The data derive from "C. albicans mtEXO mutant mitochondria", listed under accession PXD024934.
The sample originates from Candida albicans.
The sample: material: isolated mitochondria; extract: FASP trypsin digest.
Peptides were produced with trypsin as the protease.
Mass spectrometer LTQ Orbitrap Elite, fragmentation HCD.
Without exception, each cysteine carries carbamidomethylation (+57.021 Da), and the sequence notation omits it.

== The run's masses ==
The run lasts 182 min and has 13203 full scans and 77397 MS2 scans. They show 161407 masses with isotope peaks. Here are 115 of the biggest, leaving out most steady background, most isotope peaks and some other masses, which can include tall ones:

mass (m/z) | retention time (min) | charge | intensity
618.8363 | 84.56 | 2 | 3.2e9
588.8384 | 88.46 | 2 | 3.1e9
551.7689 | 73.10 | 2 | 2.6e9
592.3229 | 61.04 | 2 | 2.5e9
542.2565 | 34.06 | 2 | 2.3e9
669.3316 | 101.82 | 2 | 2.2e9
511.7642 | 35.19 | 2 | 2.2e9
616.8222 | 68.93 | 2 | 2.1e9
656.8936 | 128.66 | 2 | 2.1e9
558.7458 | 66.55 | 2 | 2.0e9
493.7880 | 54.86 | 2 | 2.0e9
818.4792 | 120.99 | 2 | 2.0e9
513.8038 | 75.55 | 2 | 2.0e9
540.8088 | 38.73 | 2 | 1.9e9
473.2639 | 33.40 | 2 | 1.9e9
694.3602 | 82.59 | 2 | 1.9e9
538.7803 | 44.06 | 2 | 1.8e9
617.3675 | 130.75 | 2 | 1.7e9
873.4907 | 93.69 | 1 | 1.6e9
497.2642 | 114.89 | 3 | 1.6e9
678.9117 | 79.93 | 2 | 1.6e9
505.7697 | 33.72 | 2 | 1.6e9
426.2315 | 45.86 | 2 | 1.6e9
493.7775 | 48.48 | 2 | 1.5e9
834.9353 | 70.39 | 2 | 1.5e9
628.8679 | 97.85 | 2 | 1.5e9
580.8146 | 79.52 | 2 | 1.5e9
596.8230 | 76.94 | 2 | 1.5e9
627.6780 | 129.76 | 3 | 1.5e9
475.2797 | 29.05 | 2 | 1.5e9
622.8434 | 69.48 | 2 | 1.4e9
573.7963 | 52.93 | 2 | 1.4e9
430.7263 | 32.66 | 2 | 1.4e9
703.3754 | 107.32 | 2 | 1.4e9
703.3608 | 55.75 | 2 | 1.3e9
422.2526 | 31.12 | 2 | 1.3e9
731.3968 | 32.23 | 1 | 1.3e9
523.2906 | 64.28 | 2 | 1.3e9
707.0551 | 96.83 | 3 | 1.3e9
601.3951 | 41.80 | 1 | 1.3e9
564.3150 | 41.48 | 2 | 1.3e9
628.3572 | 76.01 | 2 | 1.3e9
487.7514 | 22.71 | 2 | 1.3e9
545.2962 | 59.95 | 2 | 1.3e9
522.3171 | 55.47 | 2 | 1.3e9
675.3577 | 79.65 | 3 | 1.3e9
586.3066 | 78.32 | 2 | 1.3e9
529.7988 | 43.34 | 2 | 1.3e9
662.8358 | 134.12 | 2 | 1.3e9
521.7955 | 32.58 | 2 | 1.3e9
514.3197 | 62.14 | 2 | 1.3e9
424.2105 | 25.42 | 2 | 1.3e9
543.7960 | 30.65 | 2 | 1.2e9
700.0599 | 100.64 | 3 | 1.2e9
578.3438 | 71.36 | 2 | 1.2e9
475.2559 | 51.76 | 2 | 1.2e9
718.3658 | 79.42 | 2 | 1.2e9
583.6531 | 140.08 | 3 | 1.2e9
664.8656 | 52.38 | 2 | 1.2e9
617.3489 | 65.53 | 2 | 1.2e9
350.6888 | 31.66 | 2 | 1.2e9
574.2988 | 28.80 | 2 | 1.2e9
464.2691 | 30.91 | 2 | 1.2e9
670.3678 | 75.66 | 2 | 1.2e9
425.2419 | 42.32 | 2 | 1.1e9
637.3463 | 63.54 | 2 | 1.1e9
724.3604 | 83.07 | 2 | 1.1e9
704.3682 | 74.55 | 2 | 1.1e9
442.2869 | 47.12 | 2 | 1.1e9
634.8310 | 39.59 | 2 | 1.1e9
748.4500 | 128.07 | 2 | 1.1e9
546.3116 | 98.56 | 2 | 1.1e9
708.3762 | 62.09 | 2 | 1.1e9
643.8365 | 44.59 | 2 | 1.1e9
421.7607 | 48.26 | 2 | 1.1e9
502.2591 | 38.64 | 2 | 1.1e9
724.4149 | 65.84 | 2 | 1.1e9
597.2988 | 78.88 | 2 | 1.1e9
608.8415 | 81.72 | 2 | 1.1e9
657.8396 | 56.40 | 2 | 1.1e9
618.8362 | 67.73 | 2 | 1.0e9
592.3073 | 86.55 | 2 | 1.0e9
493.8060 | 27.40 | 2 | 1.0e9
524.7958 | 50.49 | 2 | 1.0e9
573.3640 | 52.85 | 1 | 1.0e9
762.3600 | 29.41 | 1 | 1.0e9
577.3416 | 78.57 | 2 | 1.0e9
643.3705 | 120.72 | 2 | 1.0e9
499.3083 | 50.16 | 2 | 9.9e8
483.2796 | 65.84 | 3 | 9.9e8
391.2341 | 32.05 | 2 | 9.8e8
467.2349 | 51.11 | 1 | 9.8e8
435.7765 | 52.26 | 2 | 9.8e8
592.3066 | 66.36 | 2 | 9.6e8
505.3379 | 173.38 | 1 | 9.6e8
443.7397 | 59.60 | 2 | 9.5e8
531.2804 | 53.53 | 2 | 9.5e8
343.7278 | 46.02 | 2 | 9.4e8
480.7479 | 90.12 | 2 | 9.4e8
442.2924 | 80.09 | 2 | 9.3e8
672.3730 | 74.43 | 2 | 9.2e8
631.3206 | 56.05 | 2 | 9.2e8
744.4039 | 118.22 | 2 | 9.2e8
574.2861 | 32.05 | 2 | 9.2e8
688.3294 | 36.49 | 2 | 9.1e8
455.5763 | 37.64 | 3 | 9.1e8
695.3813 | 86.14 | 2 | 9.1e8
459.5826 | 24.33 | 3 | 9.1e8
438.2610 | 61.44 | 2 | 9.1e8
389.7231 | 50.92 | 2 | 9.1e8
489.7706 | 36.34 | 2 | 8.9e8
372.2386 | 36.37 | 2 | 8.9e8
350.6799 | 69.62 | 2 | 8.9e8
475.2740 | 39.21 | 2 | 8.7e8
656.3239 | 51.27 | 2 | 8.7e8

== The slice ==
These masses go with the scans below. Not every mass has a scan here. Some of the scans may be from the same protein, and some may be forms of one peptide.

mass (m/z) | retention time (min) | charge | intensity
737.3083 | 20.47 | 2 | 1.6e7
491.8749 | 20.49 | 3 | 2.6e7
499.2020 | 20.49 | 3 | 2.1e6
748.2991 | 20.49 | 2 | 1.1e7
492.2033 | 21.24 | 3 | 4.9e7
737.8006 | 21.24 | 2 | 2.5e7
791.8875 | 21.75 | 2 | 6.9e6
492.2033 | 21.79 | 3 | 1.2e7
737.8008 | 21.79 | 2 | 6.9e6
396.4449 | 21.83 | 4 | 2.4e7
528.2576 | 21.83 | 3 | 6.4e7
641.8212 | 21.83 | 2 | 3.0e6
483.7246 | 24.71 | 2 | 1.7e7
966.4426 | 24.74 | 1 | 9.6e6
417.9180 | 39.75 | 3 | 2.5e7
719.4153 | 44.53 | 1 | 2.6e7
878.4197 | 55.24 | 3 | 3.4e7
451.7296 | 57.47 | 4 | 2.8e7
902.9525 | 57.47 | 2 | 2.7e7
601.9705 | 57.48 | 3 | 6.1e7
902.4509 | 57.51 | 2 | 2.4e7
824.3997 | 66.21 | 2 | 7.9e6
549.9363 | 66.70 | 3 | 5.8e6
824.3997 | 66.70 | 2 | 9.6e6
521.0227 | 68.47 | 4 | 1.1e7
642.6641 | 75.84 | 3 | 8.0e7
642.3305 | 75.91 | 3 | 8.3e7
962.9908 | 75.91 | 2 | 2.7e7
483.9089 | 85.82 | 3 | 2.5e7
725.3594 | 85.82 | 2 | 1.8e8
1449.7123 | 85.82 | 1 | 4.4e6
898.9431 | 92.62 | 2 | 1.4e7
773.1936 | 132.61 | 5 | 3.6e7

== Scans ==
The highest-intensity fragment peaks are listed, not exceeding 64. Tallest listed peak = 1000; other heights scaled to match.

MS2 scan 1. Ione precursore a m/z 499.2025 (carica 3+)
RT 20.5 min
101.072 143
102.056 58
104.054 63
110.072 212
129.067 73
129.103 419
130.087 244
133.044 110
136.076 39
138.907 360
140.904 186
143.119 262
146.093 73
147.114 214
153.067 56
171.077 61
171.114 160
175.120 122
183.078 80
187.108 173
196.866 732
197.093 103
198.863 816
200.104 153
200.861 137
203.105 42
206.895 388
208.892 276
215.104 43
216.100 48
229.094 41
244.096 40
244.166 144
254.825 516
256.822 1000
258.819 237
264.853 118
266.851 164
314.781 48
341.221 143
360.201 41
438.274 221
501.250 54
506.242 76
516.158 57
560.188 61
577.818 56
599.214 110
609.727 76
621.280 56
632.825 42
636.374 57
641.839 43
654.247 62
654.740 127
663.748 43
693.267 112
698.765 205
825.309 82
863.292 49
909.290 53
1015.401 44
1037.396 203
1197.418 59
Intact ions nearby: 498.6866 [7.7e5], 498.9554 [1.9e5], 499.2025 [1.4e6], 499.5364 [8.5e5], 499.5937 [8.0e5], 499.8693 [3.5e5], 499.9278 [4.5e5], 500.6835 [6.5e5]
Call: VAQCPDCHGNGMK + a sodium ion in place of a proton (+21.982 Da) (site open) - probable, 90%
From: Mitochondrial protein import protein MAS5 (YDJ1, A0A8H6BX70)
Peaks accounted for: [(101.072, "imm. Q"), (104.054, "imm. M"), (110.072, "imm. H"), (129.103, "y1-H2O"), (130.087, "y1-NH3"), (133.044, "imm. C(cam)"), (143.119, "a2"), (147.114, "y1"), (171.114, "b2"), (229.094, "int GNG"), (506.242, "y5"), (599.214, "y10++"), (609.727, "b11++"), (654.247, "y11-H2O++"), (654.740, "y11-NH3++"), (693.267, "b6"), (698.765, "y12++"), (1037.396, "y9"), (1197.418, "y10")]

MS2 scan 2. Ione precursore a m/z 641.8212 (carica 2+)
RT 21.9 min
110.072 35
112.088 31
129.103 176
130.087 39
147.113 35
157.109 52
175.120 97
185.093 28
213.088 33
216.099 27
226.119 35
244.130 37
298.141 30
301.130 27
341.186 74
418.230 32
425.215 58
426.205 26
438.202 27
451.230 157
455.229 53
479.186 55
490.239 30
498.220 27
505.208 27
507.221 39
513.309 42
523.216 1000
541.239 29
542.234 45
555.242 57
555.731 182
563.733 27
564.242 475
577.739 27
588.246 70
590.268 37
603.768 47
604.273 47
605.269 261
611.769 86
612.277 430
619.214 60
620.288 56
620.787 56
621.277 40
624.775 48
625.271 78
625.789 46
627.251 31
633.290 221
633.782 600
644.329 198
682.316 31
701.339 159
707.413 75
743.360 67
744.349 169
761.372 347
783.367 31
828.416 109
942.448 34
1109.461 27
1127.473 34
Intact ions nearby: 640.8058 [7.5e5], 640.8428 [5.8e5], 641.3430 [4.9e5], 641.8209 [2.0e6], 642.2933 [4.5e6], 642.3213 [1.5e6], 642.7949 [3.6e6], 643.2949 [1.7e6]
Call: PDKNPSPEAAEK - favoured, 80%
From: Mitochondrial protein import protein MAS5 (YDJ1, A0A8H6BX70), if the peptide is right
Peaks accounted for: [(129.103, "y1-H2O"), (130.087, "y1-NH3"), (147.113, "y1"), (185.093, "a2"), (213.088, "b2"), (341.186, "b3"), (418.230, "y4"), (438.202, "b4-NH3"), (455.229, "b4"), (644.329, "y6"), (828.416, "y8"), (942.448, "y9")]

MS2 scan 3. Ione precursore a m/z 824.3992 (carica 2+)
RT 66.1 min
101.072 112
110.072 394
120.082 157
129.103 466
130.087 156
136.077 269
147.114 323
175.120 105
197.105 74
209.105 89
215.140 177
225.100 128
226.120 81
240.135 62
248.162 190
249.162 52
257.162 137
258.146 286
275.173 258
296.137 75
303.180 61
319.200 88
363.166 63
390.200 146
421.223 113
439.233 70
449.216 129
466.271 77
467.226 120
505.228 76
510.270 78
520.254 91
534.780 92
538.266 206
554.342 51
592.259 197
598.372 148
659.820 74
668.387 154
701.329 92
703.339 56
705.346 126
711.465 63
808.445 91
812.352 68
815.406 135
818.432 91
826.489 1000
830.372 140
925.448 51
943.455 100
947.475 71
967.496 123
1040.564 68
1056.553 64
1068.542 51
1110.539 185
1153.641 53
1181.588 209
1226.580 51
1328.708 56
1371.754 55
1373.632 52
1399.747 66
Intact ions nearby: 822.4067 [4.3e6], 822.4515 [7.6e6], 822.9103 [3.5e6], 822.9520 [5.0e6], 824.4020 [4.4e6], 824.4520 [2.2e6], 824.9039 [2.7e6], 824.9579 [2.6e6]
Call: ELSHAYEILSDDQK - secure, 99%
From: Mitochondrial protein import protein MAS5 (YDJ1, A0A8H6BX70)
Peaks accounted for: [(101.072, "imm. Q"), (110.072, "imm. H"), (129.103, "y1-H2O"), (130.087, "y1-NH3"), (136.077, "imm. Y"), (147.114, "y1"), (197.105, "int SH-CO"), (209.105, "int HA"), (215.140, "a2"), (225.100, "int SH"), (257.162, "y2-H2O"), (258.146, "y2-NH3"), (275.173, "y2"), (296.137, "int SHA"), (390.200, "y3"), (439.233, "a4"), (449.216, "b4-H2O"), (467.226, "b4"), (505.228, "y4"), (510.270, "a5"), (520.254, "b5-H2O"), (538.266, "b5"), (592.259, "y5"), (659.820, "y11++"), (701.329, "b6"), (703.339, "y12++"), (705.346, "y6"), (818.432, "y7"), (830.372, "b7"), (925.448, "b8-H2O"), (943.455, "b8"), (947.475, "y8"), (1056.553, "b9"), (1110.539, "y9"), (1373.632, "b12")]
Probably mixed in: RQAVVNPSDTLFATK [z=2] - y2 248.162, y3 319.200, y4 466.271, b5 554.342, b6 668.387, b9 967.496, b12 1328.708, b13 1399.747

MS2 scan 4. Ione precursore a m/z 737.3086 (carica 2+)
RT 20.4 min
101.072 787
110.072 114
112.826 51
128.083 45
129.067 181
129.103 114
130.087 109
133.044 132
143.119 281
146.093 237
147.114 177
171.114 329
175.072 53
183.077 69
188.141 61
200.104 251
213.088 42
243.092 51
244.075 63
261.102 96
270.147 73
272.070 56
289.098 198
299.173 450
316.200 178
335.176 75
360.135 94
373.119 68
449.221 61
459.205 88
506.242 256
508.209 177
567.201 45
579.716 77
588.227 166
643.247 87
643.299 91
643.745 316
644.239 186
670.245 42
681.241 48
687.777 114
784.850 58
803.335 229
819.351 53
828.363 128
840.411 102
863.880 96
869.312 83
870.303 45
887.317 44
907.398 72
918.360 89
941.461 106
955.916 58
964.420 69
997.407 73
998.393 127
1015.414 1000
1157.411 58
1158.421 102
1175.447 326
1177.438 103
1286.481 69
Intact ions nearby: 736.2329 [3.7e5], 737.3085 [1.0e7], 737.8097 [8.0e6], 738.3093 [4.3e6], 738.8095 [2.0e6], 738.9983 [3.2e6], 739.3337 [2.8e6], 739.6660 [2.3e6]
Against scan 1, the neutral mass is about 21.98 Da lighter. Shared peaks include scan 1's b2, y1 and y5. Moved by the same mass, divided by the ion's charge: that scan's y9 to 1015.414, y10 to 1175.447, y10++ to 588.227, y12++ to 687.777.
Call: VAQCPDCHGNGMK - secure, 99%
From: Mitochondrial protein import protein MAS5 (YDJ1, A0A8H6BX70)
Peaks accounted for: [(101.072, "imm. Q"), (110.072, "imm. H"), (129.103, "y1-H2O"), (130.087, "y1-NH3"), (133.044, "imm. C(cam)"), (143.119, "a2"), (147.114, "y1"), (171.114, "b2"), (200.104, "int AQ"), (213.088, "int PD"), (261.102, "int QC-CO"), (289.098, "int QC"), (299.173, "b3"), (335.176, "y3"), (360.135, "int AQC"), (373.119, "int CPD"), (449.221, "y4"), (459.205, "b4"), (506.242, "y5"), (508.209, "y9++"), (567.201, "int PDCHG"), (579.716, "y10-NH3++"), (588.227, "y10++"), (643.247, "y11-H2O++"), (643.299, "y6"), (643.745, "y11-NH3++"), (681.241, "int PDCHGN"), (687.777, "y12++"), (803.335, "y7"), (918.360, "y8"), (997.407, "y9-H2O"), (998.393, "y9-NH3"), (1015.414, "y9"), (1158.421, "y10-NH3"), (1175.447, "y10"), (1286.481, "y11-NH3")]

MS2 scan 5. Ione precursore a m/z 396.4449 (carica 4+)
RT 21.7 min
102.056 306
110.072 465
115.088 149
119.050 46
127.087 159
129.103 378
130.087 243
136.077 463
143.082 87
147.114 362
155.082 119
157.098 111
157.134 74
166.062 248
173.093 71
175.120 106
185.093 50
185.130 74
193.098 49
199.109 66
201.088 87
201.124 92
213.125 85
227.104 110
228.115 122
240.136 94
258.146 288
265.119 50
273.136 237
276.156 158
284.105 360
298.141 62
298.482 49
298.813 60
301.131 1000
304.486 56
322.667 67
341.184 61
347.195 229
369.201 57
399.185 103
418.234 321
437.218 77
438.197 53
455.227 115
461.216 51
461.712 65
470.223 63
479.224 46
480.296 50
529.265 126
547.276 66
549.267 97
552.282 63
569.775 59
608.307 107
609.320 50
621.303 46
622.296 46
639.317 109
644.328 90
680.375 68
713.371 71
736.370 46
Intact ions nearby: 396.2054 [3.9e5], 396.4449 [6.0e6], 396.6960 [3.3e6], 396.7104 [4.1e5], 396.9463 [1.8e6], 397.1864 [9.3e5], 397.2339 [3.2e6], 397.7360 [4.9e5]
Call: YHPDKNPSPEAAEK - secure, 99%
From: Mitochondrial protein import protein MAS5 (YDJ1, A0A8H6BX70)
Peaks accounted for: [(102.056, "imm. E"), (110.072, "imm. H"), (115.088, "int AA-CO"), (129.103, "y1-H2O"), (130.087, "y1-NH3"), (136.077, "imm. Y"), (143.082, "int AA"), (147.114, "y1"), (157.098, "int PS-CO"), (173.093, "int EA-CO"), (185.093, "int PS"), (199.109, "int PE-CO"), (201.088, "int EA"), (227.104, "int PE"), (258.146, "y2-H2O"), (273.136, "a2"), (276.156, "y2"), (298.141, "int PEA"), (301.131, "b2"), (322.667, "y6++"), (341.184, "int PDK"), (347.195, "y3"), (418.234, "y4"), (455.227, "int PDKN"), (461.216, "b8-H2O++"), (461.712, "b8-NH3++"), (470.223, "b8++"), (529.265, "y5-H2O"), (547.276, "y5"), (552.282, "int PDKNP"), (639.317, "int PDKNPS"), (644.328, "y6")]

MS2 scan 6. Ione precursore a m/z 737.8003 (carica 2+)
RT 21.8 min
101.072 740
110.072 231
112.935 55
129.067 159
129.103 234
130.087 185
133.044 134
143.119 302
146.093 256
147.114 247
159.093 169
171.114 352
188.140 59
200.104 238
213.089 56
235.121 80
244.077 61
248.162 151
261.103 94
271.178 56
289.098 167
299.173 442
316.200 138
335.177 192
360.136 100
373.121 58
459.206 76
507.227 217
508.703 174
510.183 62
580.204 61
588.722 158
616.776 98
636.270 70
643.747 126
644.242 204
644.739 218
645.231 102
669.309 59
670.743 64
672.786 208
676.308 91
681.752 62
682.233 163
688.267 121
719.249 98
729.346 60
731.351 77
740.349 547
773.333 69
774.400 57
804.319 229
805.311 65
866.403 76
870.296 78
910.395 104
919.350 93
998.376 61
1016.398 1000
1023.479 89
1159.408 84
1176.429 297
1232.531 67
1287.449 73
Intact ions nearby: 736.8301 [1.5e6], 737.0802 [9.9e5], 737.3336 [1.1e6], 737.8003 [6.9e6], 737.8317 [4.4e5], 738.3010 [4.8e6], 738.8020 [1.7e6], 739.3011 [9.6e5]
Against scan 4, the neutral mass is about 0.98 Da heavier. The peaks in common include scan 4's b2, b3, b4, y1 and y3. Shifted by that mass, divided by the ion's charge: scan 4's y5 to 507.227, y7 to 804.319, y8 to 919.350, y9 to 1016.398, y9++ to 508.703.
Call: VAQCPDCHGN(deam)GMK - secure, 98%
From: Mitochondrial protein import protein MAS5 (YDJ1, A0A8H6BX70)
Peaks accounted for: [(101.072, "imm. Q"), (110.072, "imm. H"), (129.103, "y1-H2O"), (130.087, "y1-NH3"), (133.044, "imm. C(cam)"), (143.119, "a2"), (147.114, "y1"), (171.114, "b2"), (200.104, "int AQ"), (213.089, "int PD"), (261.103, "int QC-CO"), (271.178, "a3"), (289.098, "int QC"), (299.173, "b3"), (335.177, "y3"), (360.136, "int AQC"), (373.121, "int CPD"), (459.206, "b4"), (507.227, "y5"), (508.703, "y9++"), (510.183, "int PDCH"), (580.204, "y10-NH3++"), (588.722, "y10++"), (643.747, "y11-H2O++"), (644.242, "y11-NH3++"), (644.739, "y11-NH3++ M+1"), (682.233, "int PDCHGN(deam)"), (688.267, "y12++"), (804.319, "y7"), (919.350, "y8"), (1016.398, "y9"), (1159.408, "y10-NH3"), (1176.429, "y10")]

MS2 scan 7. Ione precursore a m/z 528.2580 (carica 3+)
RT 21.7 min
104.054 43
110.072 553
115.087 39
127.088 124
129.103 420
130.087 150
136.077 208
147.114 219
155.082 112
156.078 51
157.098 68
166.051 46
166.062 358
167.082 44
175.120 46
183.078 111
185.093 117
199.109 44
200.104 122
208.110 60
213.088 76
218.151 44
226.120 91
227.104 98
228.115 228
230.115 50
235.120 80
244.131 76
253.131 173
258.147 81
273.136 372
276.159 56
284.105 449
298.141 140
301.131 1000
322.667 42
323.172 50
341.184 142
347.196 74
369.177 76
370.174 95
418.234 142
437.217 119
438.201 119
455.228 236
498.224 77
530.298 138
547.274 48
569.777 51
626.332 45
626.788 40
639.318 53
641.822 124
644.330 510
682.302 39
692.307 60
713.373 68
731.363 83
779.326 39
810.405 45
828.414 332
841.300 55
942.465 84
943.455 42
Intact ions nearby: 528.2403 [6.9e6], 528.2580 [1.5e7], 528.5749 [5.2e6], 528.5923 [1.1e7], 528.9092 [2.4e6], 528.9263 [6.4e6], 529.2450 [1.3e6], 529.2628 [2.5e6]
Same neutral mass as scan 5, in a different charge state and at about the same time. Shared peaks include that scan's b2, y1, y2, y3, y4, y5, y6 and y6++.
Call: YHPDKNPSPEAAEK - secure, 99%
From: Mitochondrial protein import protein MAS5 (YDJ1, A0A8H6BX70)
Peaks accounted for: [(110.072, "imm. H"), (129.103, "y1-H2O"), (130.087, "y1-NH3"), (136.077, "imm. Y"), (147.114, "y1"), (157.098, "int PS-CO"), (167.082, "int PS-H2O"), (185.093, "int PS"), (199.109, "int PE-CO"), (213.088, "int PD"), (227.104, "int PE"), (235.120, "int HP"), (244.131, "int DK"), (258.147, "y2-H2O"), (273.136, "a2"), (276.159, "y2"), (298.141, "int PEA"), (301.131, "b2"), (322.667, "y6++"), (341.184, "int PDK"), (347.196, "y3"), (369.177, "b6-H2O++"), (418.234, "y4"), (455.228, "int PDKN"), (498.224, "int PEAAE"), (547.274, "y5"), (639.318, "int PDKNPS"), (641.822, "y12++"), (644.330, "y6"), (731.363, "y7"), (810.405, "y8-H2O"), (828.414, "y8"), (942.465, "y9")]

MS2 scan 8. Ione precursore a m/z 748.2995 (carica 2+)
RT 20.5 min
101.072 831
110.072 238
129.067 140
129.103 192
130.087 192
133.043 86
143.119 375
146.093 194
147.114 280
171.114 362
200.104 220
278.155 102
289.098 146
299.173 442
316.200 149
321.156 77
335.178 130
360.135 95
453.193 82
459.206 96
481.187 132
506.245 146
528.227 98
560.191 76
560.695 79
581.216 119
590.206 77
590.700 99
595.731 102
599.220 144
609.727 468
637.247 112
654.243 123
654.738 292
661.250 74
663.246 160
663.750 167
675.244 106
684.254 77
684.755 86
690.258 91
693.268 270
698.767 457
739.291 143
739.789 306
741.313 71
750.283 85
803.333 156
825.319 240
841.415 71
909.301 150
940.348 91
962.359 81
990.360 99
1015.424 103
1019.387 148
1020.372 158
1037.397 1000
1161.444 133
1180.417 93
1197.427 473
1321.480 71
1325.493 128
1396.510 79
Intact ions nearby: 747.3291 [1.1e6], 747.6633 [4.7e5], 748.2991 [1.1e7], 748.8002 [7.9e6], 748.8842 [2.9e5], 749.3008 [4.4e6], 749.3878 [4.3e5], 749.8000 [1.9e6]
The same neutral mass as scan 1, at another charge and at about the same time. Shared peaks include that scan's b6, b11++, y1, y5, y9, y10, y10++ and y12++.
Call: VAQCPDCHGNGMK, carrying a sodium ion in place of a proton (+21.982 Da) at an undetermined site - probable, 90%
From: Mitochondrial protein import protein MAS5 (YDJ1, A0A8H6BX70)
Peaks accounted for: [(101.072, "imm. Q"), (110.072, "imm. H"), (129.103, "y1-H2O"), (130.087, "y1-NH3"), (133.043, "imm. C(cam)"), (143.119, "a2"), (147.114, "y1"), (171.114, "b2"), (200.104, "int AQ"), (278.155, "y2"), (289.098, "int QC"), (299.173, "b3"), (335.178, "y3"), (360.135, "int AQC"), (459.206, "b4"), (506.245, "y5"), (581.216, "b10++"), (590.700, "y10-NH3++"), (599.220, "y10++"), (609.727, "b11++"), (654.243, "y11-H2O++"), (654.738, "y11-NH3++"), (663.246, "y11++"), (663.750, "y11++ M+1"), (675.244, "b12++"), (690.258, "y12-NH3++"), (693.268, "b6"), (698.767, "y12++"), (739.291, "p-H2O++"), (739.789, "p-NH3++"), (803.333, "y7"), (940.348, "y8"), (962.359, "a8"), (990.360, "b8"), (1019.387, "y9-H2O"), (1020.372, "y9-NH3"), (1037.397, "y9"), (1197.427, "y10"), (1325.493, "y11")]

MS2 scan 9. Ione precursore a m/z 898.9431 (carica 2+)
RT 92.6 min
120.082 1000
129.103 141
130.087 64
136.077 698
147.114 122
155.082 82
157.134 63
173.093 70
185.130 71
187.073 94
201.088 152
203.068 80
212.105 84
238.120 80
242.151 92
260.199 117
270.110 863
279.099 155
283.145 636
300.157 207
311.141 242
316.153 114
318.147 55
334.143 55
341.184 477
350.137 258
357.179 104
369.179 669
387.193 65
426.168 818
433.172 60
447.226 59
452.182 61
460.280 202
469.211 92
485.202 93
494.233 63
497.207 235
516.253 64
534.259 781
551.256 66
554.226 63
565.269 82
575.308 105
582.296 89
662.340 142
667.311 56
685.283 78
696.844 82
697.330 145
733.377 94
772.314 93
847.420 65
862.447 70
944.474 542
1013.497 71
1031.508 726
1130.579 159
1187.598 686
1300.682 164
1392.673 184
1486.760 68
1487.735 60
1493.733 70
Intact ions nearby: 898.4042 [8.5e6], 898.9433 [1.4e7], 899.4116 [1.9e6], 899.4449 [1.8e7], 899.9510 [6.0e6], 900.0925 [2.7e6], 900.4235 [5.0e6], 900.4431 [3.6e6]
Call: FYDALGVSPNASDAELK - secure, 99%
From: Mitochondrial protein import protein MAS5 (YDJ1, A0A8H6BX70)
Peaks accounted for: [(120.082, "imm. F"), (129.103, "y1-H2O"), (130.087, "y1-NH3"), (136.077, "imm. Y"), (147.114, "y1"), (157.134, "int AL-CO"), (173.093, "int AE-CO"), (185.130, "int AL"), (187.073, "int DA"), (201.088, "int AE"), (203.068, "int SD"), (212.105, "int PN"), (242.151, "int ALG"), (260.199, "y2"), (279.099, "int YD"), (283.145, "a2"), (300.157, "int DAL"), (311.141, "b2"), (341.184, "int GVSP"), (350.137, "int YDA"), (357.179, "int DALG"), (426.168, "b3"), (460.280, "y4"), (469.211, "a4"), (485.202, "int PNASD"), (497.207, "b4"), (516.253, "y10++"), (575.308, "y5"), (662.340, "y6"), (667.311, "b6"), (733.377, "y7"), (847.420, "y8"), (944.474, "y9"), (1013.497, "y10-H2O"), (1031.508, "y10"), (1130.579, "y11"), (1187.598, "y12"), (1300.682, "y13"), (1486.760, "y15")]

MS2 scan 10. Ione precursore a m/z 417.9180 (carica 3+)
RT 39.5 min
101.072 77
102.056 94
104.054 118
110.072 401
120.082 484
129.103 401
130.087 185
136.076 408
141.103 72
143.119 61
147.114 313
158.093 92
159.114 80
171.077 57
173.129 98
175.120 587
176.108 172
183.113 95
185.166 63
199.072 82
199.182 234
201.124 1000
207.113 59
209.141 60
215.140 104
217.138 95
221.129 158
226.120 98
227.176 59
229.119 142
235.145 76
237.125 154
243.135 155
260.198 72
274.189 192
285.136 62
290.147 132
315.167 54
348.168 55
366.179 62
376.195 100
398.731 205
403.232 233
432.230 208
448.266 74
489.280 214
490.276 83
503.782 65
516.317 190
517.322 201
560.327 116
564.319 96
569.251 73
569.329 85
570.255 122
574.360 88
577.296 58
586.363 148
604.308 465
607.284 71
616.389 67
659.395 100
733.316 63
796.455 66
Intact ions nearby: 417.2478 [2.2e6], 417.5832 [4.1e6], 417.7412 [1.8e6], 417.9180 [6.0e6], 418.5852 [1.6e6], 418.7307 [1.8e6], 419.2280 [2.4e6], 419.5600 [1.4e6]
Call: ILEVHVKPGMK isolated at M+1 - secure, 99%
From: Mitochondrial protein import protein MAS5 (YDJ1, A0A8H6BX70)
Peaks accounted for: [(102.056, "imm. E"), (104.054, "imm. M"), (110.072, "imm. H"), (129.103, "y1-H2O"), (130.087, "y1-NH3"), (147.114, "y1"), (199.182, "a2"), (227.176, "b2"), (348.168, "int EVH-H2O"), (366.179, "int EVH"), (398.731, "y7++"), (432.230, "y4"), (448.266, "y8++"), (503.782, "y9-H2O++"), (560.327, "y5"), (569.329, "y10++"), (659.395, "y6"), (796.455, "y7")]

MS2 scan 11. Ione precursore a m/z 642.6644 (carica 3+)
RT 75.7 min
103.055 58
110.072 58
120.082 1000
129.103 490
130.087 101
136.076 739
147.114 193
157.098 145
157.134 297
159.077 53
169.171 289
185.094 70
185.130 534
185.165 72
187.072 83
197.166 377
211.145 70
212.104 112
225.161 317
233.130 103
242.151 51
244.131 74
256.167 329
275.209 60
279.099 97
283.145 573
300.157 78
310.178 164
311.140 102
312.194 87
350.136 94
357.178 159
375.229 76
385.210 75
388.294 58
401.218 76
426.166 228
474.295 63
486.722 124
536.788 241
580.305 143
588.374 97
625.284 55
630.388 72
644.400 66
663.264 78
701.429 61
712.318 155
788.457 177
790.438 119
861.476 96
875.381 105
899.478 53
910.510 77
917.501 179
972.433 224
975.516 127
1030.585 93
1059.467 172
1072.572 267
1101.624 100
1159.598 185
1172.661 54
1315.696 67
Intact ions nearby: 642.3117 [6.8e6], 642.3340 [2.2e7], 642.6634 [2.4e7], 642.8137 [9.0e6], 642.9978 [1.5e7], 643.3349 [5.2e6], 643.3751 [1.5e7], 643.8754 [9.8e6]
Call: FYDALGVSPNASDAELKK isolated at M+1 - secure, 99%
From: Mitochondrial protein import protein MAS5 (YDJ1, A0A8H6BX70)
Peaks accounted for: [(120.082, "imm. F"), (129.103, "y1-H2O"), (130.087, "y1-NH3"), (136.076, "imm. Y"), (147.114, "y1"), (157.098, "int GV"), (157.134, "int AL-CO"), (159.077, "int AS"), (185.094, "int SP"), (185.130, "int AL"), (187.072, "int DA"), (212.104, "int PN"), (242.151, "int ALG"), (244.131, "int GVS"), (275.209, "y2"), (279.099, "int YD"), (283.145, "a2"), (300.157, "int DAL"), (311.140, "b2"), (350.136, "int YDA"), (357.178, "int DALG"), (388.294, "y3"), (426.166, "b3"), (536.788, "y10++"), (580.305, "y11++"), (588.374, "y5"), (790.438, "y7"), (861.476, "y8"), (975.516, "y9"), (1072.572, "y10"), (1159.598, "y11"), (1315.696, "y13")]

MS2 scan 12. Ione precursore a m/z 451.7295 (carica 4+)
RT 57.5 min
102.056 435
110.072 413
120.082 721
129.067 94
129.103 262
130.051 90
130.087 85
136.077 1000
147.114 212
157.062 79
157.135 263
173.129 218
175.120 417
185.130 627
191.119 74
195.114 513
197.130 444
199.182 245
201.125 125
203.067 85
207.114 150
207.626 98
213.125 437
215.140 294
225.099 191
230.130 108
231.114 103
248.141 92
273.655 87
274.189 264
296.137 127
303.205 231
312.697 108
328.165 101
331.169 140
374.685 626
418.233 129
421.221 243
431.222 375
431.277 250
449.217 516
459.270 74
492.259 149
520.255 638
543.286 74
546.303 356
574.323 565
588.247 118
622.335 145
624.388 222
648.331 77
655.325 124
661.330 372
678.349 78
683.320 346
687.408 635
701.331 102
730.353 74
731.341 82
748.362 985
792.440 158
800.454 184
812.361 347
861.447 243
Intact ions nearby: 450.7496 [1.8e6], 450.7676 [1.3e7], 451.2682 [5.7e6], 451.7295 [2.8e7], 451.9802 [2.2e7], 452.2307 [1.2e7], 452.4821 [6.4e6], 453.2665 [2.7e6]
Against scan 3, the neutral mass is about 156.11 Da heavier. Recurring here: that scan's b6. Shifted by that mass: scan 3's y2 to 431.277 (y3 here), y3 to 546.303 (y4 here), y4 to 661.330 (y5 here), y5 to 748.362 (y6 here), y6 to 861.447 (y7 here).
Call: ELSHAYEILSDDQKR - secure, 99%
From: Mitochondrial protein import protein MAS5 (YDJ1, A0A8H6BX70)
Peaks accounted for: [(102.056, "a1"), (110.072, "imm. H"), (136.077, "imm. Y"), (173.129, "int LS-CO"), (175.120, "y1"), (201.125, "int LS"), (203.067, "int SD"), (207.626, "y3-NH3++"), (215.140, "a2"), (225.099, "int SH"), (273.655, "y4++"), (296.137, "int SHA"), (331.169, "y5++"), (374.685, "y6++"), (431.277, "y3"), (449.217, "b4-H2O"), (520.255, "b5-H2O"), (543.286, "y9-H2O++"), (546.303, "y4"), (661.330, "y5"), (683.320, "b6-H2O"), (701.331, "b6"), (730.353, "y6-H2O"), (731.341, "y6-NH3"), (748.362, "y6"), (812.361, "b7-H2O"), (861.447, "y7")]

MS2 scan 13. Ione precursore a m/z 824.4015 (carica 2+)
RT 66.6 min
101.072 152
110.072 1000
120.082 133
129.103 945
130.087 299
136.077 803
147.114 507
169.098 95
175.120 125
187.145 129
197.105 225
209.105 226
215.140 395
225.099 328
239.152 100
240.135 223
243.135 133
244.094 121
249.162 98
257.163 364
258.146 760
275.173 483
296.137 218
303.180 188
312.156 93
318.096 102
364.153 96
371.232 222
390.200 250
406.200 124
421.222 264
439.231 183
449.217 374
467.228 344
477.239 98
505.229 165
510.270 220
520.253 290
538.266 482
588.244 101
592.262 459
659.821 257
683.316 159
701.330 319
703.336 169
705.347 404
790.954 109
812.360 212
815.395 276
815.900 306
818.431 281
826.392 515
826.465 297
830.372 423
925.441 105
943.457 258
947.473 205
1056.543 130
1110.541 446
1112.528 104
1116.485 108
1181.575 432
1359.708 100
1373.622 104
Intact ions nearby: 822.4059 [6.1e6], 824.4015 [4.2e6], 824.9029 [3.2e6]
Same precursor as scan 3. Recurring here: that scan's y4, y5, y6, y7, y8, y9, y11++ and y12++.
Call: ELSHAYEILSDDQK - secure, 99%
From: Mitochondrial protein import protein MAS5 (YDJ1, A0A8H6BX70)
Peaks accounted for: [(101.072, "imm. Q"), (110.072, "imm. H"), (129.103, "y1-H2O"), (130.087, "y1-NH3"), (136.077, "imm. Y"), (147.114, "y1"), (197.105, "int SH-CO"), (209.105, "int HA"), (215.140, "a2"), (225.099, "int SH"), (243.135, "b2"), (244.094, "int DQ"), (257.163, "y2-H2O"), (258.146, "y2-NH3"), (275.173, "y2"), (296.137, "int SHA"), (312.156, "b3-H2O"), (318.096, "int SDD"), (364.153, "int AYE"), (390.200, "y3"), (406.200, "int YEI"), (439.231, "a4"), (449.217, "b4-H2O"), (467.228, "b4"), (477.239, "int AYEI"), (505.229, "y4"), (510.270, "a5"), (520.253, "b5-H2O"), (538.266, "b5"), (592.262, "y5"), (659.821, "y11++"), (683.316, "b6-H2O"), (701.330, "b6"), (703.336, "y12++"), (705.347, "y6"), (812.360, "b7-H2O"), (815.395, "p-H2O++"), (815.900, "p-H2O++ M+1"), (818.431, "y7"), (830.372, "b7"), (925.441, "b8-H2O"), (943.457, "b8"), (947.473, "y8"), (1056.543, "b9"), (1110.541, "y9"), (1181.575, "y10"), (1373.622, "b12")]

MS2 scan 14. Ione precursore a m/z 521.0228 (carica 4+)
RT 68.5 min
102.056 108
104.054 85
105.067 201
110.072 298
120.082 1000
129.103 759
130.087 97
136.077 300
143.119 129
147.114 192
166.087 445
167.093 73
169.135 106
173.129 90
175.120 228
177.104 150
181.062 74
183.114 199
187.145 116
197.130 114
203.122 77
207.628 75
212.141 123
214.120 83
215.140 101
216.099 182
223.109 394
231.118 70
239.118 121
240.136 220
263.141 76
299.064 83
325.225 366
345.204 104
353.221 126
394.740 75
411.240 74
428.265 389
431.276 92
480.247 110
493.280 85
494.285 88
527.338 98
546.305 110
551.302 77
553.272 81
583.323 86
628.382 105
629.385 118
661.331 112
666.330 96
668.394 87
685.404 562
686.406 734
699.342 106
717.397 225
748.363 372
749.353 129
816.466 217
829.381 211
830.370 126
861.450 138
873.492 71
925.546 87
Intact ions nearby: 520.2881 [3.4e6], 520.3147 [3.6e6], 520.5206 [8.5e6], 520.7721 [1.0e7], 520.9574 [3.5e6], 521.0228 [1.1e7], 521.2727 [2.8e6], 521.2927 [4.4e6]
Call: FKELSHAYEILSDDQKR isolated at M+2 - probable, 90%
From: Mitochondrial protein import protein MAS5 (YDJ1, A0A8H6BX70)
Peaks accounted for: [(102.056, "imm. E"), (110.072, "imm. H"), (120.082, "imm. F"), (136.077, "imm. Y"), (175.120, "y1"), (207.628, "y3-NH3++"), (431.276, "y3"), (546.305, "y4"), (553.272, "b9++"), (661.331, "y5"), (748.363, "y6"), (861.450, "y7")]

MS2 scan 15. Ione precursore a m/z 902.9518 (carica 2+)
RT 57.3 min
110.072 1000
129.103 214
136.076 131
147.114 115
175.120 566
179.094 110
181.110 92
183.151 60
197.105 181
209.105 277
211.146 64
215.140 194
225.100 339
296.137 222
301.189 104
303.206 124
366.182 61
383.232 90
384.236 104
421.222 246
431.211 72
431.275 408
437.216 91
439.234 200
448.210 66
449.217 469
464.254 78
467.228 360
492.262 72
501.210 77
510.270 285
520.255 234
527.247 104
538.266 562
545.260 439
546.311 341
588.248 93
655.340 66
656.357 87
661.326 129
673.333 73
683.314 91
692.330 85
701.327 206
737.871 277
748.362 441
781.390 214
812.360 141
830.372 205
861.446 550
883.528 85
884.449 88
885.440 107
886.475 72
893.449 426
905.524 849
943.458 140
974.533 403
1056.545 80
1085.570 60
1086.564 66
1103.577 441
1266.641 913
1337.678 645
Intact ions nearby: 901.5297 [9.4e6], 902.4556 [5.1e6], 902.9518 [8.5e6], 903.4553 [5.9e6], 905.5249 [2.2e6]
Call: ELSHAYEILSDDQKR isolated at M+1 - secure, 99%
From: Mitochondrial protein import protein MAS5 (YDJ1, A0A8H6BX70)
Peaks accounted for: [(110.072, "imm. H"), (136.076, "imm. Y"), (175.120, "y1"), (181.110, "int HA-CO"), (197.105, "int SH-CO"), (209.105, "int HA"), (215.140, "a2"), (225.100, "int SH"), (296.137, "int SHA"), (431.275, "y3"), (439.234, "a4"), (449.217, "b4-H2O"), (467.228, "b4"), (501.210, "int HAYE"), (510.270, "a5"), (520.255, "b5-H2O"), (538.266, "b5"), (661.326, "y5"), (673.333, "a6"), (683.314, "b6-H2O"), (701.327, "b6"), (737.871, "y12++"), (748.362, "y6"), (781.390, "y13++"), (812.360, "b7-H2O"), (830.372, "b7"), (861.446, "y7"), (893.449, "p-H2O++"), (943.458, "b8"), (974.533, "y8"), (1056.545, "b9"), (1085.570, "y9-H2O"), (1086.564, "y9-H2O M+1"), (1103.577, "y9"), (1266.641, "y10"), (1337.678, "y11")]

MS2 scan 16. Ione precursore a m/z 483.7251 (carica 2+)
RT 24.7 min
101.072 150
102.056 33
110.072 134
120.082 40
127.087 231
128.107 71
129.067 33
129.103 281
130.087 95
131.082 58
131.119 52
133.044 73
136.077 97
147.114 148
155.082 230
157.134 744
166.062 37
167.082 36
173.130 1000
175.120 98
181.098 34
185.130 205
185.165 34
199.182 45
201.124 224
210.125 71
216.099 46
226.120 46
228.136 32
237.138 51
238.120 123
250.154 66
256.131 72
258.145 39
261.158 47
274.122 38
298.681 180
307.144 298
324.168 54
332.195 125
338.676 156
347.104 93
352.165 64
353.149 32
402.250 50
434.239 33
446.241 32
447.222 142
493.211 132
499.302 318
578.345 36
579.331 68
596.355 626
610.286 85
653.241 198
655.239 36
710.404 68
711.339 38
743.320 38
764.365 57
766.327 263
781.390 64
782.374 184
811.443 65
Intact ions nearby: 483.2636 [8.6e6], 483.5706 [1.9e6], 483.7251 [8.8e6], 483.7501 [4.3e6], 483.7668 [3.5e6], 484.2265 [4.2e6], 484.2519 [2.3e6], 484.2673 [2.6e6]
Call: TVLCGECK - secure, 99%
From: Mitochondrial protein import protein MAS5 (YDJ1, A0A8H6BX70)
Peaks accounted for: [(102.056, "imm. E"), (129.103, "y1-H2O"), (130.087, "y1-NH3"), (133.044, "imm. C(cam)"), (147.114, "y1"), (173.130, "a2"), (201.124, "b2"), (307.144, "y2"), (347.104, "int CGE"), (493.211, "y4"), (653.241, "y5"), (766.327, "y6")]

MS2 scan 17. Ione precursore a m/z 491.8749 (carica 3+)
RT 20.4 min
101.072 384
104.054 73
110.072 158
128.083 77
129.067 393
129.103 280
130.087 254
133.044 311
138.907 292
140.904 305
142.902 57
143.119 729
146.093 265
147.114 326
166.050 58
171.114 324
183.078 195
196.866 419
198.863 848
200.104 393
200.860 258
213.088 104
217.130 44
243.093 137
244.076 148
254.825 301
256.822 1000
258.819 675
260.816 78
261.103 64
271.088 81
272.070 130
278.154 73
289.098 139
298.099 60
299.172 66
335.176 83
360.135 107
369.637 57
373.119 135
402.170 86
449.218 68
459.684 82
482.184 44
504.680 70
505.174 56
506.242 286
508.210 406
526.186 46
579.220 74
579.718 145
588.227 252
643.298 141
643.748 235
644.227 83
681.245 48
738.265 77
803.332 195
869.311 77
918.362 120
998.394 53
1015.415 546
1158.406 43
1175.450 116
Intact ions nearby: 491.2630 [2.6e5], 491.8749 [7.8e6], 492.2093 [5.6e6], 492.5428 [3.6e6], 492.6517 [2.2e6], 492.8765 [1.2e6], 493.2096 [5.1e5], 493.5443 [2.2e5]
Same neutral mass as scan 4, at another charge and at about the same time. Recurring here: scan 4's y5, y6, y7, y8, y9, y9++, y10 and y10++.
Call: VAQCPDCHGNGMK - secure, 99%
From: Mitochondrial protein import protein MAS5 (YDJ1, A0A8H6BX70)
Peaks accounted for: [(101.072, "imm. Q"), (104.054, "imm. M"), (110.072, "imm. H"), (129.103, "y1-H2O"), (130.087, "y1-NH3"), (133.044, "imm. C(cam)"), (143.119, "a2"), (147.114, "y1"), (171.114, "b2"), (278.154, "y2"), (299.172, "b3"), (335.176, "y3"), (360.135, "int AQC"), (373.119, "int CPD"), (402.170, "y7++"), (449.218, "y4"), (459.684, "y8++"), (506.242, "y5"), (508.210, "y9++"), (579.220, "y10-H2O++"), (579.718, "y10-NH3++"), (588.227, "y10++"), (643.298, "y6"), (643.748, "y11-NH3++"), (681.245, "int PDCHGN"), (803.332, "y7"), (918.362, "y8"), (998.394, "y9-NH3"), (1015.415, "y9"), (1175.450, "y10")]

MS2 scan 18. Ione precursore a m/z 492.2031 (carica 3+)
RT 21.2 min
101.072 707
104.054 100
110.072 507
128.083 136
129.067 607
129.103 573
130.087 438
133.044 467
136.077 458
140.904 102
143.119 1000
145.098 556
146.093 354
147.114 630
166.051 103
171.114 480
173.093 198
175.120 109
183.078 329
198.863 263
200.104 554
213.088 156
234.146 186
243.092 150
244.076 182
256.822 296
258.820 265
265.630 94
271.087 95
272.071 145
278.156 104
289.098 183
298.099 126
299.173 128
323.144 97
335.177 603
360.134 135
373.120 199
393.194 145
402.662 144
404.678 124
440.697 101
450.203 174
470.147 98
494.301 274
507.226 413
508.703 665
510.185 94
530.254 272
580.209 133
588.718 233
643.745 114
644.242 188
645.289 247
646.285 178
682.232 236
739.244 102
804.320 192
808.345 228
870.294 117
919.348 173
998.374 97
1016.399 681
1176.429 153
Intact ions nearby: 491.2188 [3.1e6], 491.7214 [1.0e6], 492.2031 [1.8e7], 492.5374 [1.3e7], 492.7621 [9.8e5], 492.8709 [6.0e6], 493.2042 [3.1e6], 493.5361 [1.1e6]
The same neutral mass as scan 6, in a different charge state. The peaks in common include scan 6's y3, y5, y7, y8, y9, y9++, y10 and y10++.
Call: VAQCPDCHGN(deam)GMK - secure, 99%
From: Mitochondrial protein import protein MAS5 (YDJ1, A0A8H6BX70)
Peaks accounted for: [(101.072, "imm. Q"), (104.054, "imm. M"), (110.072, "imm. H"), (129.103, "y1-H2O"), (130.087, "y1-NH3"), (133.044, "imm. C(cam)"), (143.119, "a2"), (147.114, "y1"), (171.114, "b2"), (200.104, "int AQ"), (213.088, "int PD"), (278.156, "y2"), (289.098, "int QC"), (298.099, "int CH"), (299.173, "b3"), (335.177, "y3"), (360.134, "int AQC"), (373.120, "int CPD"), (402.662, "y7++"), (450.203, "y4"), (470.147, "int DCHG"), (507.226, "y5"), (508.703, "y9++"), (580.209, "y10-NH3++"), (588.718, "y10++"), (643.745, "y11-H2O++"), (644.242, "y11-NH3++"), (682.232, "int PDCHGN(deam)"), (804.320, "y7"), (919.348, "y8"), (1016.399, "y9"), (1176.429, "y10")]

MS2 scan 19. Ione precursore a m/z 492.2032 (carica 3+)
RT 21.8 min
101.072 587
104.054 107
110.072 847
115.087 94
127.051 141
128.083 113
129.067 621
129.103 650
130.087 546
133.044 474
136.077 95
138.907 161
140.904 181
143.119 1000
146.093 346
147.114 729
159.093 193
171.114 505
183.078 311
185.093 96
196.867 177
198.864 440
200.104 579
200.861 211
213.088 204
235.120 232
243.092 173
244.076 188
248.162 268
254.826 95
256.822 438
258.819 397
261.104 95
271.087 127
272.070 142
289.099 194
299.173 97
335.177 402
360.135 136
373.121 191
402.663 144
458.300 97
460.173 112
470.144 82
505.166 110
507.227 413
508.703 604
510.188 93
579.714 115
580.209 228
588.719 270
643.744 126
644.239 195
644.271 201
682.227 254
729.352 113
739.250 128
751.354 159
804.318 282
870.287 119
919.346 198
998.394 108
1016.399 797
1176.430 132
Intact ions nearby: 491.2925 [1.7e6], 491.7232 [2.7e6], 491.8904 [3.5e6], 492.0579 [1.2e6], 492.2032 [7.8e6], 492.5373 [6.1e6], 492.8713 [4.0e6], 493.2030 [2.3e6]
Same precursor as scan 18. Recurring here: scan 18's y5, y7, y7++, y8, y9, y9++, y10 and y10++.
Call: VAQCPDCHGN(deam)GMK - secure, 98%
From: Mitochondrial protein import protein MAS5 (YDJ1, A0A8H6BX70)
Peaks accounted for: [(101.072, "imm. Q"), (104.054, "imm. M"), (110.072, "imm. H"), (129.103, "y1-H2O"), (130.087, "y1-NH3"), (133.044, "imm. C(cam)"), (143.119, "a2"), (147.114, "y1"), (171.114, "b2"), (185.093, "int PD-CO"), (200.104, "int AQ"), (213.088, "int PD"), (261.104, "int QC-CO"), (289.099, "int QC"), (299.173, "b3"), (335.177, "y3"), (360.135, "int AQC"), (373.121, "int CPD"), (402.663, "y7++"), (460.173, "y8++"), (507.227, "y5"), (508.703, "y9++"), (579.714, "y10-H2O++"), (580.209, "y10-NH3++"), (588.719, "y10++"), (643.744, "y11-H2O++"), (644.239, "y11-NH3++"), (682.227, "int PDCHGN(deam)"), (804.318, "y7"), (919.346, "y8"), (998.394, "y9-H2O"), (1016.399, "y9"), (1176.430, "y10")]

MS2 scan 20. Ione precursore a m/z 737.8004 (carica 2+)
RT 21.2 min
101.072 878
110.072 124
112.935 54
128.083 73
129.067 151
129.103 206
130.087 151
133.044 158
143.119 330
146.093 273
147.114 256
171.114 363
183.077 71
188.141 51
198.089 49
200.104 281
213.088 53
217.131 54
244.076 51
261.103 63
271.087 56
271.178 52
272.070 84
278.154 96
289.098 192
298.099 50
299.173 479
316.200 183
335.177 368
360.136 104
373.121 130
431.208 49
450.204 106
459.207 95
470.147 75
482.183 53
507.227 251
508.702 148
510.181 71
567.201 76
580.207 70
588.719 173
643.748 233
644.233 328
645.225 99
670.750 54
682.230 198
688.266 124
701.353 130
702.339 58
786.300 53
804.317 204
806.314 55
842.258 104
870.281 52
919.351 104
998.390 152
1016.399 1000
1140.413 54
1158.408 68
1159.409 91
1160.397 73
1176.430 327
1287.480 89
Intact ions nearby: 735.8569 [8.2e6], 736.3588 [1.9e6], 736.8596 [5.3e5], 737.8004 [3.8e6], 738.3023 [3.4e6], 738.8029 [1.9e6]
The same precursor as scan 6. Shared peaks include that scan's y5, y7, y8, y9, y9++, y10, y10++ and y12++.
Call: VAQCPDCHGN(deam)GMK - secure, 99%
From: Mitochondrial protein import protein MAS5 (YDJ1, A0A8H6BX70)
Peaks accounted for: [(101.072, "imm. Q"), (110.072, "imm. H"), (129.103, "y1-H2O"), (130.087, "y1-NH3"), (133.044, "imm. C(cam)"), (143.119, "a2"), (147.114, "y1"), (171.114, "b2"), (200.104, "int AQ"), (213.088, "int PD"), (261.103, "int QC-CO"), (271.178, "a3"), (278.154, "y2"), (289.098, "int QC"), (298.099, "int CH"), (299.173, "b3"), (335.177, "y3"), (360.136, "int AQC"), (373.121, "int CPD"), (431.208, "a4"), (450.204, "y4"), (459.207, "b4"), (470.147, "int DCHG"), (507.227, "y5"), (508.702, "y9++"), (510.181, "int PDCH"), (567.201, "int PDCHG"), (580.207, "y10-NH3++"), (588.719, "y10++"), (643.748, "y11-H2O++"), (644.233, "y11-NH3++"), (682.230, "int PDCHGN(deam)"), (688.266, "y12++"), (804.317, "y7"), (919.351, "y8"), (998.390, "y9-H2O"), (1016.399, "y9"), (1159.409, "y10-NH3"), (1176.430, "y10")]

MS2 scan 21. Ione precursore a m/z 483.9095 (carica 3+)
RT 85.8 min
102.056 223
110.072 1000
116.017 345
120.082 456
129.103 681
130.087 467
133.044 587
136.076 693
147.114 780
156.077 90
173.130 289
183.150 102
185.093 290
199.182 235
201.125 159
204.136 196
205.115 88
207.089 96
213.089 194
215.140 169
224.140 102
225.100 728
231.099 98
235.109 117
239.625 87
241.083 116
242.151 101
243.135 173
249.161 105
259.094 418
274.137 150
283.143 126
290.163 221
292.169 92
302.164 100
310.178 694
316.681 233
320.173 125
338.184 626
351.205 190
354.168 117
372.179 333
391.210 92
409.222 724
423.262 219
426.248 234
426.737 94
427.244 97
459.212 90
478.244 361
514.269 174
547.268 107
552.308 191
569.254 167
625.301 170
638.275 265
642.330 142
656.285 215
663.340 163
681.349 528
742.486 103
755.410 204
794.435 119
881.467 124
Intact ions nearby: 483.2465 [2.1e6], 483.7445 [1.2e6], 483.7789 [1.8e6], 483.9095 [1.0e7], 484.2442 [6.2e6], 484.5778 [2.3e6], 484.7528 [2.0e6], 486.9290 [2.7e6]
Call: HSIACSLEELYK - secure, 99%
From: Mitochondrial protein import protein MAS5 (YDJ1, A0A8H6BX70)
Peaks accounted for: [(102.056, "imm. E"), (110.072, "imm. H"), (129.103, "y1-H2O"), (130.087, "y1-NH3"), (133.044, "imm. C(cam)"), (136.076, "imm. Y"), (147.114, "y1"), (173.130, "int SI-CO"), (201.125, "int SI"), (205.115, "b4++"), (207.089, "b2-H2O"), (215.140, "int LE-CO"), (225.100, "b2"), (231.099, "int EE-CO"), (241.083, "int EE-H2O"), (243.135, "int LE"), (259.094, "int EE"), (292.169, "y2-H2O"), (310.178, "y2"), (320.173, "b3-H2O"), (338.184, "b3"), (354.168, "int LEE-H2O"), (372.179, "int LEE"), (391.210, "b4-H2O"), (409.222, "b4"), (423.262, "y3"), (459.212, "int SLEE"), (552.308, "y4"), (569.254, "b5"), (638.275, "b6-H2O"), (656.285, "b6"), (663.340, "y5-H2O"), (681.349, "y5"), (794.435, "y6"), (881.467, "y7")]
Probably mixed in: DPLQYFGK [z=2] - y2 204.136, b2 213.089, y3 351.205, y4 514.269, y5 642.330, y6 755.410

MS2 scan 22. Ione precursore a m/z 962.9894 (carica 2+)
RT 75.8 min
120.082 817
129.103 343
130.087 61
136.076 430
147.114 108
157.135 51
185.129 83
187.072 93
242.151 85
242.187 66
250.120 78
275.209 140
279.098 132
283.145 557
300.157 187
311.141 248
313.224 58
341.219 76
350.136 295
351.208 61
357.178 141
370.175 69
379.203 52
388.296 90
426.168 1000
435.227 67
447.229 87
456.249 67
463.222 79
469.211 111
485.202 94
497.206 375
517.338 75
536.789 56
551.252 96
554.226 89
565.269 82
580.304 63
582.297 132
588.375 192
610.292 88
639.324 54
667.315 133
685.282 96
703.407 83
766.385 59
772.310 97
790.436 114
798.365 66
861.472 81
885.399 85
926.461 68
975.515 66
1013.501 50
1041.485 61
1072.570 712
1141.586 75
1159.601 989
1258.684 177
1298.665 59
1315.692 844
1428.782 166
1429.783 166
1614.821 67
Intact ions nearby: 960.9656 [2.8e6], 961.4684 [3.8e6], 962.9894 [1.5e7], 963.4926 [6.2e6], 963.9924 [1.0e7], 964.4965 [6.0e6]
Relative to scan 9, this peptide measures about 128.09 Da heavier. Shared peaks include that scan's b2, b3, b4, b6 and y1. Shifted by that mass: that scan's y2 to 388.296 (y3 here), y4 to 588.375 (y5 here), y5 to 703.407 (y6 here), y6 to 790.436 (y7 here), y7 to 861.472 (y8 here).
Call: FYDALGVSPNASDAELKK - secure, 99%
From: Mitochondrial protein import protein MAS5 (YDJ1, A0A8H6BX70)
Peaks accounted for: [(120.082, "imm. F"), (129.103, "y1-H2O"), (130.087, "y1-NH3"), (136.076, "imm. Y"), (147.114, "y1"), (157.135, "int AL-CO"), (185.129, "int AL"), (187.072, "int DA"), (242.151, "int ALG"), (242.187, "int LK"), (275.209, "y2"), (279.098, "int YD"), (283.145, "a2"), (300.157, "int DAL"), (311.141, "b2"), (341.219, "int ALGV"), (350.136, "int YDA"), (357.178, "int DALG"), (370.175, "int SPNA"), (388.296, "y3"), (426.168, "b3"), (463.222, "int YDAL"), (469.211, "a4"), (485.202, "int PNASD"), (497.206, "b4"), (517.338, "y4"), (536.789, "y10++"), (580.304, "y11++"), (582.297, "a5"), (588.375, "y5"), (610.292, "b5"), (667.315, "b6"), (703.407, "y6"), (766.385, "b7"), (790.436, "y7"), (861.472, "y8"), (975.515, "y9"), (1072.570, "y10"), (1141.586, "y11-H2O"), (1159.601, "y11"), (1298.665, "y13-NH3"), (1315.692, "y13"), (1428.782, "y14"), (1429.783, "y14 M+1")]

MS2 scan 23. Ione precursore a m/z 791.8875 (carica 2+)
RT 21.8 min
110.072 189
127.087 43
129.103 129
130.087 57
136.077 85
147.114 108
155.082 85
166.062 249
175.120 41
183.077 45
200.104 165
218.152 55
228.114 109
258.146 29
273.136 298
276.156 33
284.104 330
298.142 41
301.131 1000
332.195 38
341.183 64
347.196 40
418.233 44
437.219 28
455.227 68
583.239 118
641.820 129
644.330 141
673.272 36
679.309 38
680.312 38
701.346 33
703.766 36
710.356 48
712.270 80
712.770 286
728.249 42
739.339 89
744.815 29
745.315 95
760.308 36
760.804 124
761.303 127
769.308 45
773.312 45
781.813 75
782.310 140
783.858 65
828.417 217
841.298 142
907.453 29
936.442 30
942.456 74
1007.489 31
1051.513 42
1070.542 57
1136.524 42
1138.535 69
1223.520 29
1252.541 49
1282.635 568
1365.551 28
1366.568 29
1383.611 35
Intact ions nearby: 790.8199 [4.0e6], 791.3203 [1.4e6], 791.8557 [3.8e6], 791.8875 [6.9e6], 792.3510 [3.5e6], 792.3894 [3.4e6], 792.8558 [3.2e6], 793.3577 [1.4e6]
The same neutral mass as scan 7, at another charge and at about the same time. The peaks in common include that scan's y1, y2, y3, y4, y6, y8, y9 and y12++.
Call: YHPDKNPSPEAAEK - probable, 90%
From: Mitochondrial protein import protein MAS5 (YDJ1, A0A8H6BX70)
Peaks accounted for: [(110.072, "imm. H"), (129.103, "y1-H2O"), (130.087, "y1-NH3"), (136.077, "imm. Y"), (147.114, "y1"), (258.146, "y2-H2O"), (273.136, "a2"), (276.156, "y2"), (298.142, "int PEA"), (301.131, "b2"), (341.183, "int PDK"), (347.196, "y3"), (418.233, "y4"), (455.227, "int PDKN"), (641.820, "y12++"), (644.330, "y6"), (701.346, "y13-H2O++"), (710.356, "y13++"), (828.417, "y8"), (942.456, "y9"), (1070.542, "y10"), (1282.635, "y12")]

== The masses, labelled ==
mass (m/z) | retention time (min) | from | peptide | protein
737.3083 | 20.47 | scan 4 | VAQCPDCHGNGMK | YDJ1
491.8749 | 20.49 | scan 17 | VAQCPDCHGNGMK | YDJ1
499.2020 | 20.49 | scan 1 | VAQCPDCHGNGMK, carrying a sodium ion in place of a proton (+21.982 Da) at an undetermined site | YDJ1
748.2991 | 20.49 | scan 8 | VAQCPDCHGNGMK plus a sodium ion in place of a proton (+21.982 Da), site not determined | YDJ1
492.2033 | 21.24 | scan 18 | VAQCPDCHGN(deam)GMK | YDJ1
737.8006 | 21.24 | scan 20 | VAQCPDCHGN(deam)GMK | YDJ1
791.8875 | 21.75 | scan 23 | YHPDKNPSPEAAEK | YDJ1
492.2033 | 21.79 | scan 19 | VAQCPDCHGN(deam)GMK | YDJ1
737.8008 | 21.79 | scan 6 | VAQCPDCHGN(deam)GMK | YDJ1
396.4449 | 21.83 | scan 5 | YHPDKNPSPEAAEK | YDJ1
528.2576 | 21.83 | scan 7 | YHPDKNPSPEAAEK | YDJ1
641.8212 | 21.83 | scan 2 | PDKNPSPEAAEK (uncertain) | YDJ1, if the peptide is right
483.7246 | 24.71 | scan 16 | TVLCGECK | YDJ1
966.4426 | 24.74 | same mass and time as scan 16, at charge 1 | TVLCGECK | YDJ1
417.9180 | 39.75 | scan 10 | ILEVHVKPGMK isolated at M+1 | YDJ1
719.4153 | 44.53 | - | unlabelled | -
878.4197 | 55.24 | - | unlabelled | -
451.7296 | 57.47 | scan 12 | ELSHAYEILSDDQKR | YDJ1
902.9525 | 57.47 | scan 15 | ELSHAYEILSDDQKR isolated at M+1 | YDJ1
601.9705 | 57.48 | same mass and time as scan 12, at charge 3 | ELSHAYEILSDDQKR | YDJ1
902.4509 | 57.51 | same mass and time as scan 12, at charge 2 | ELSHAYEILSDDQKR | YDJ1
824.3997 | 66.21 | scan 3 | ELSHAYEILSDDQK | YDJ1
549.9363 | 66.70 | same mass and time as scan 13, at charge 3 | ELSHAYEILSDDQK | YDJ1
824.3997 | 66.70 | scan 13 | ELSHAYEILSDDQK | YDJ1
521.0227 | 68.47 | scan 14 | FKELSHAYEILSDDQKR isolated at M+2 | YDJ1
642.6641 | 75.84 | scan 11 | FYDALGVSPNASDAELKK isolated at M+1 | YDJ1
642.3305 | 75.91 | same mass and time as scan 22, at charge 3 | FYDALGVSPNASDAELKK | YDJ1
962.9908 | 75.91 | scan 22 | FYDALGVSPNASDAELKK | YDJ1
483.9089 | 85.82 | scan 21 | HSIACSLEELYK | YDJ1
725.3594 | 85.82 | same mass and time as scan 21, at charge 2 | HSIACSLEELYK | YDJ1
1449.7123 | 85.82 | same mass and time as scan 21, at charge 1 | HSIACSLEELYK | YDJ1
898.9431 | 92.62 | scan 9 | FYDALGVSPNASDAELK | YDJ1
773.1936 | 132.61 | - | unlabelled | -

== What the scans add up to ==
- Scans 1, 3, 4, 5, 6, 7, 8, 9, 10, 11, 12, 13, 14, 15, 16, 17, 18, 19, 20, 21, 22 and 23: 10 peptides of Mitochondrial protein import protein MAS5 (YDJ1, A0A8H6BX70). These scans cover residues 7-24, 33-63, 113-124, 135-142, 151-163 and 210-220 of its 393 residues. Scan 2 may belong here too.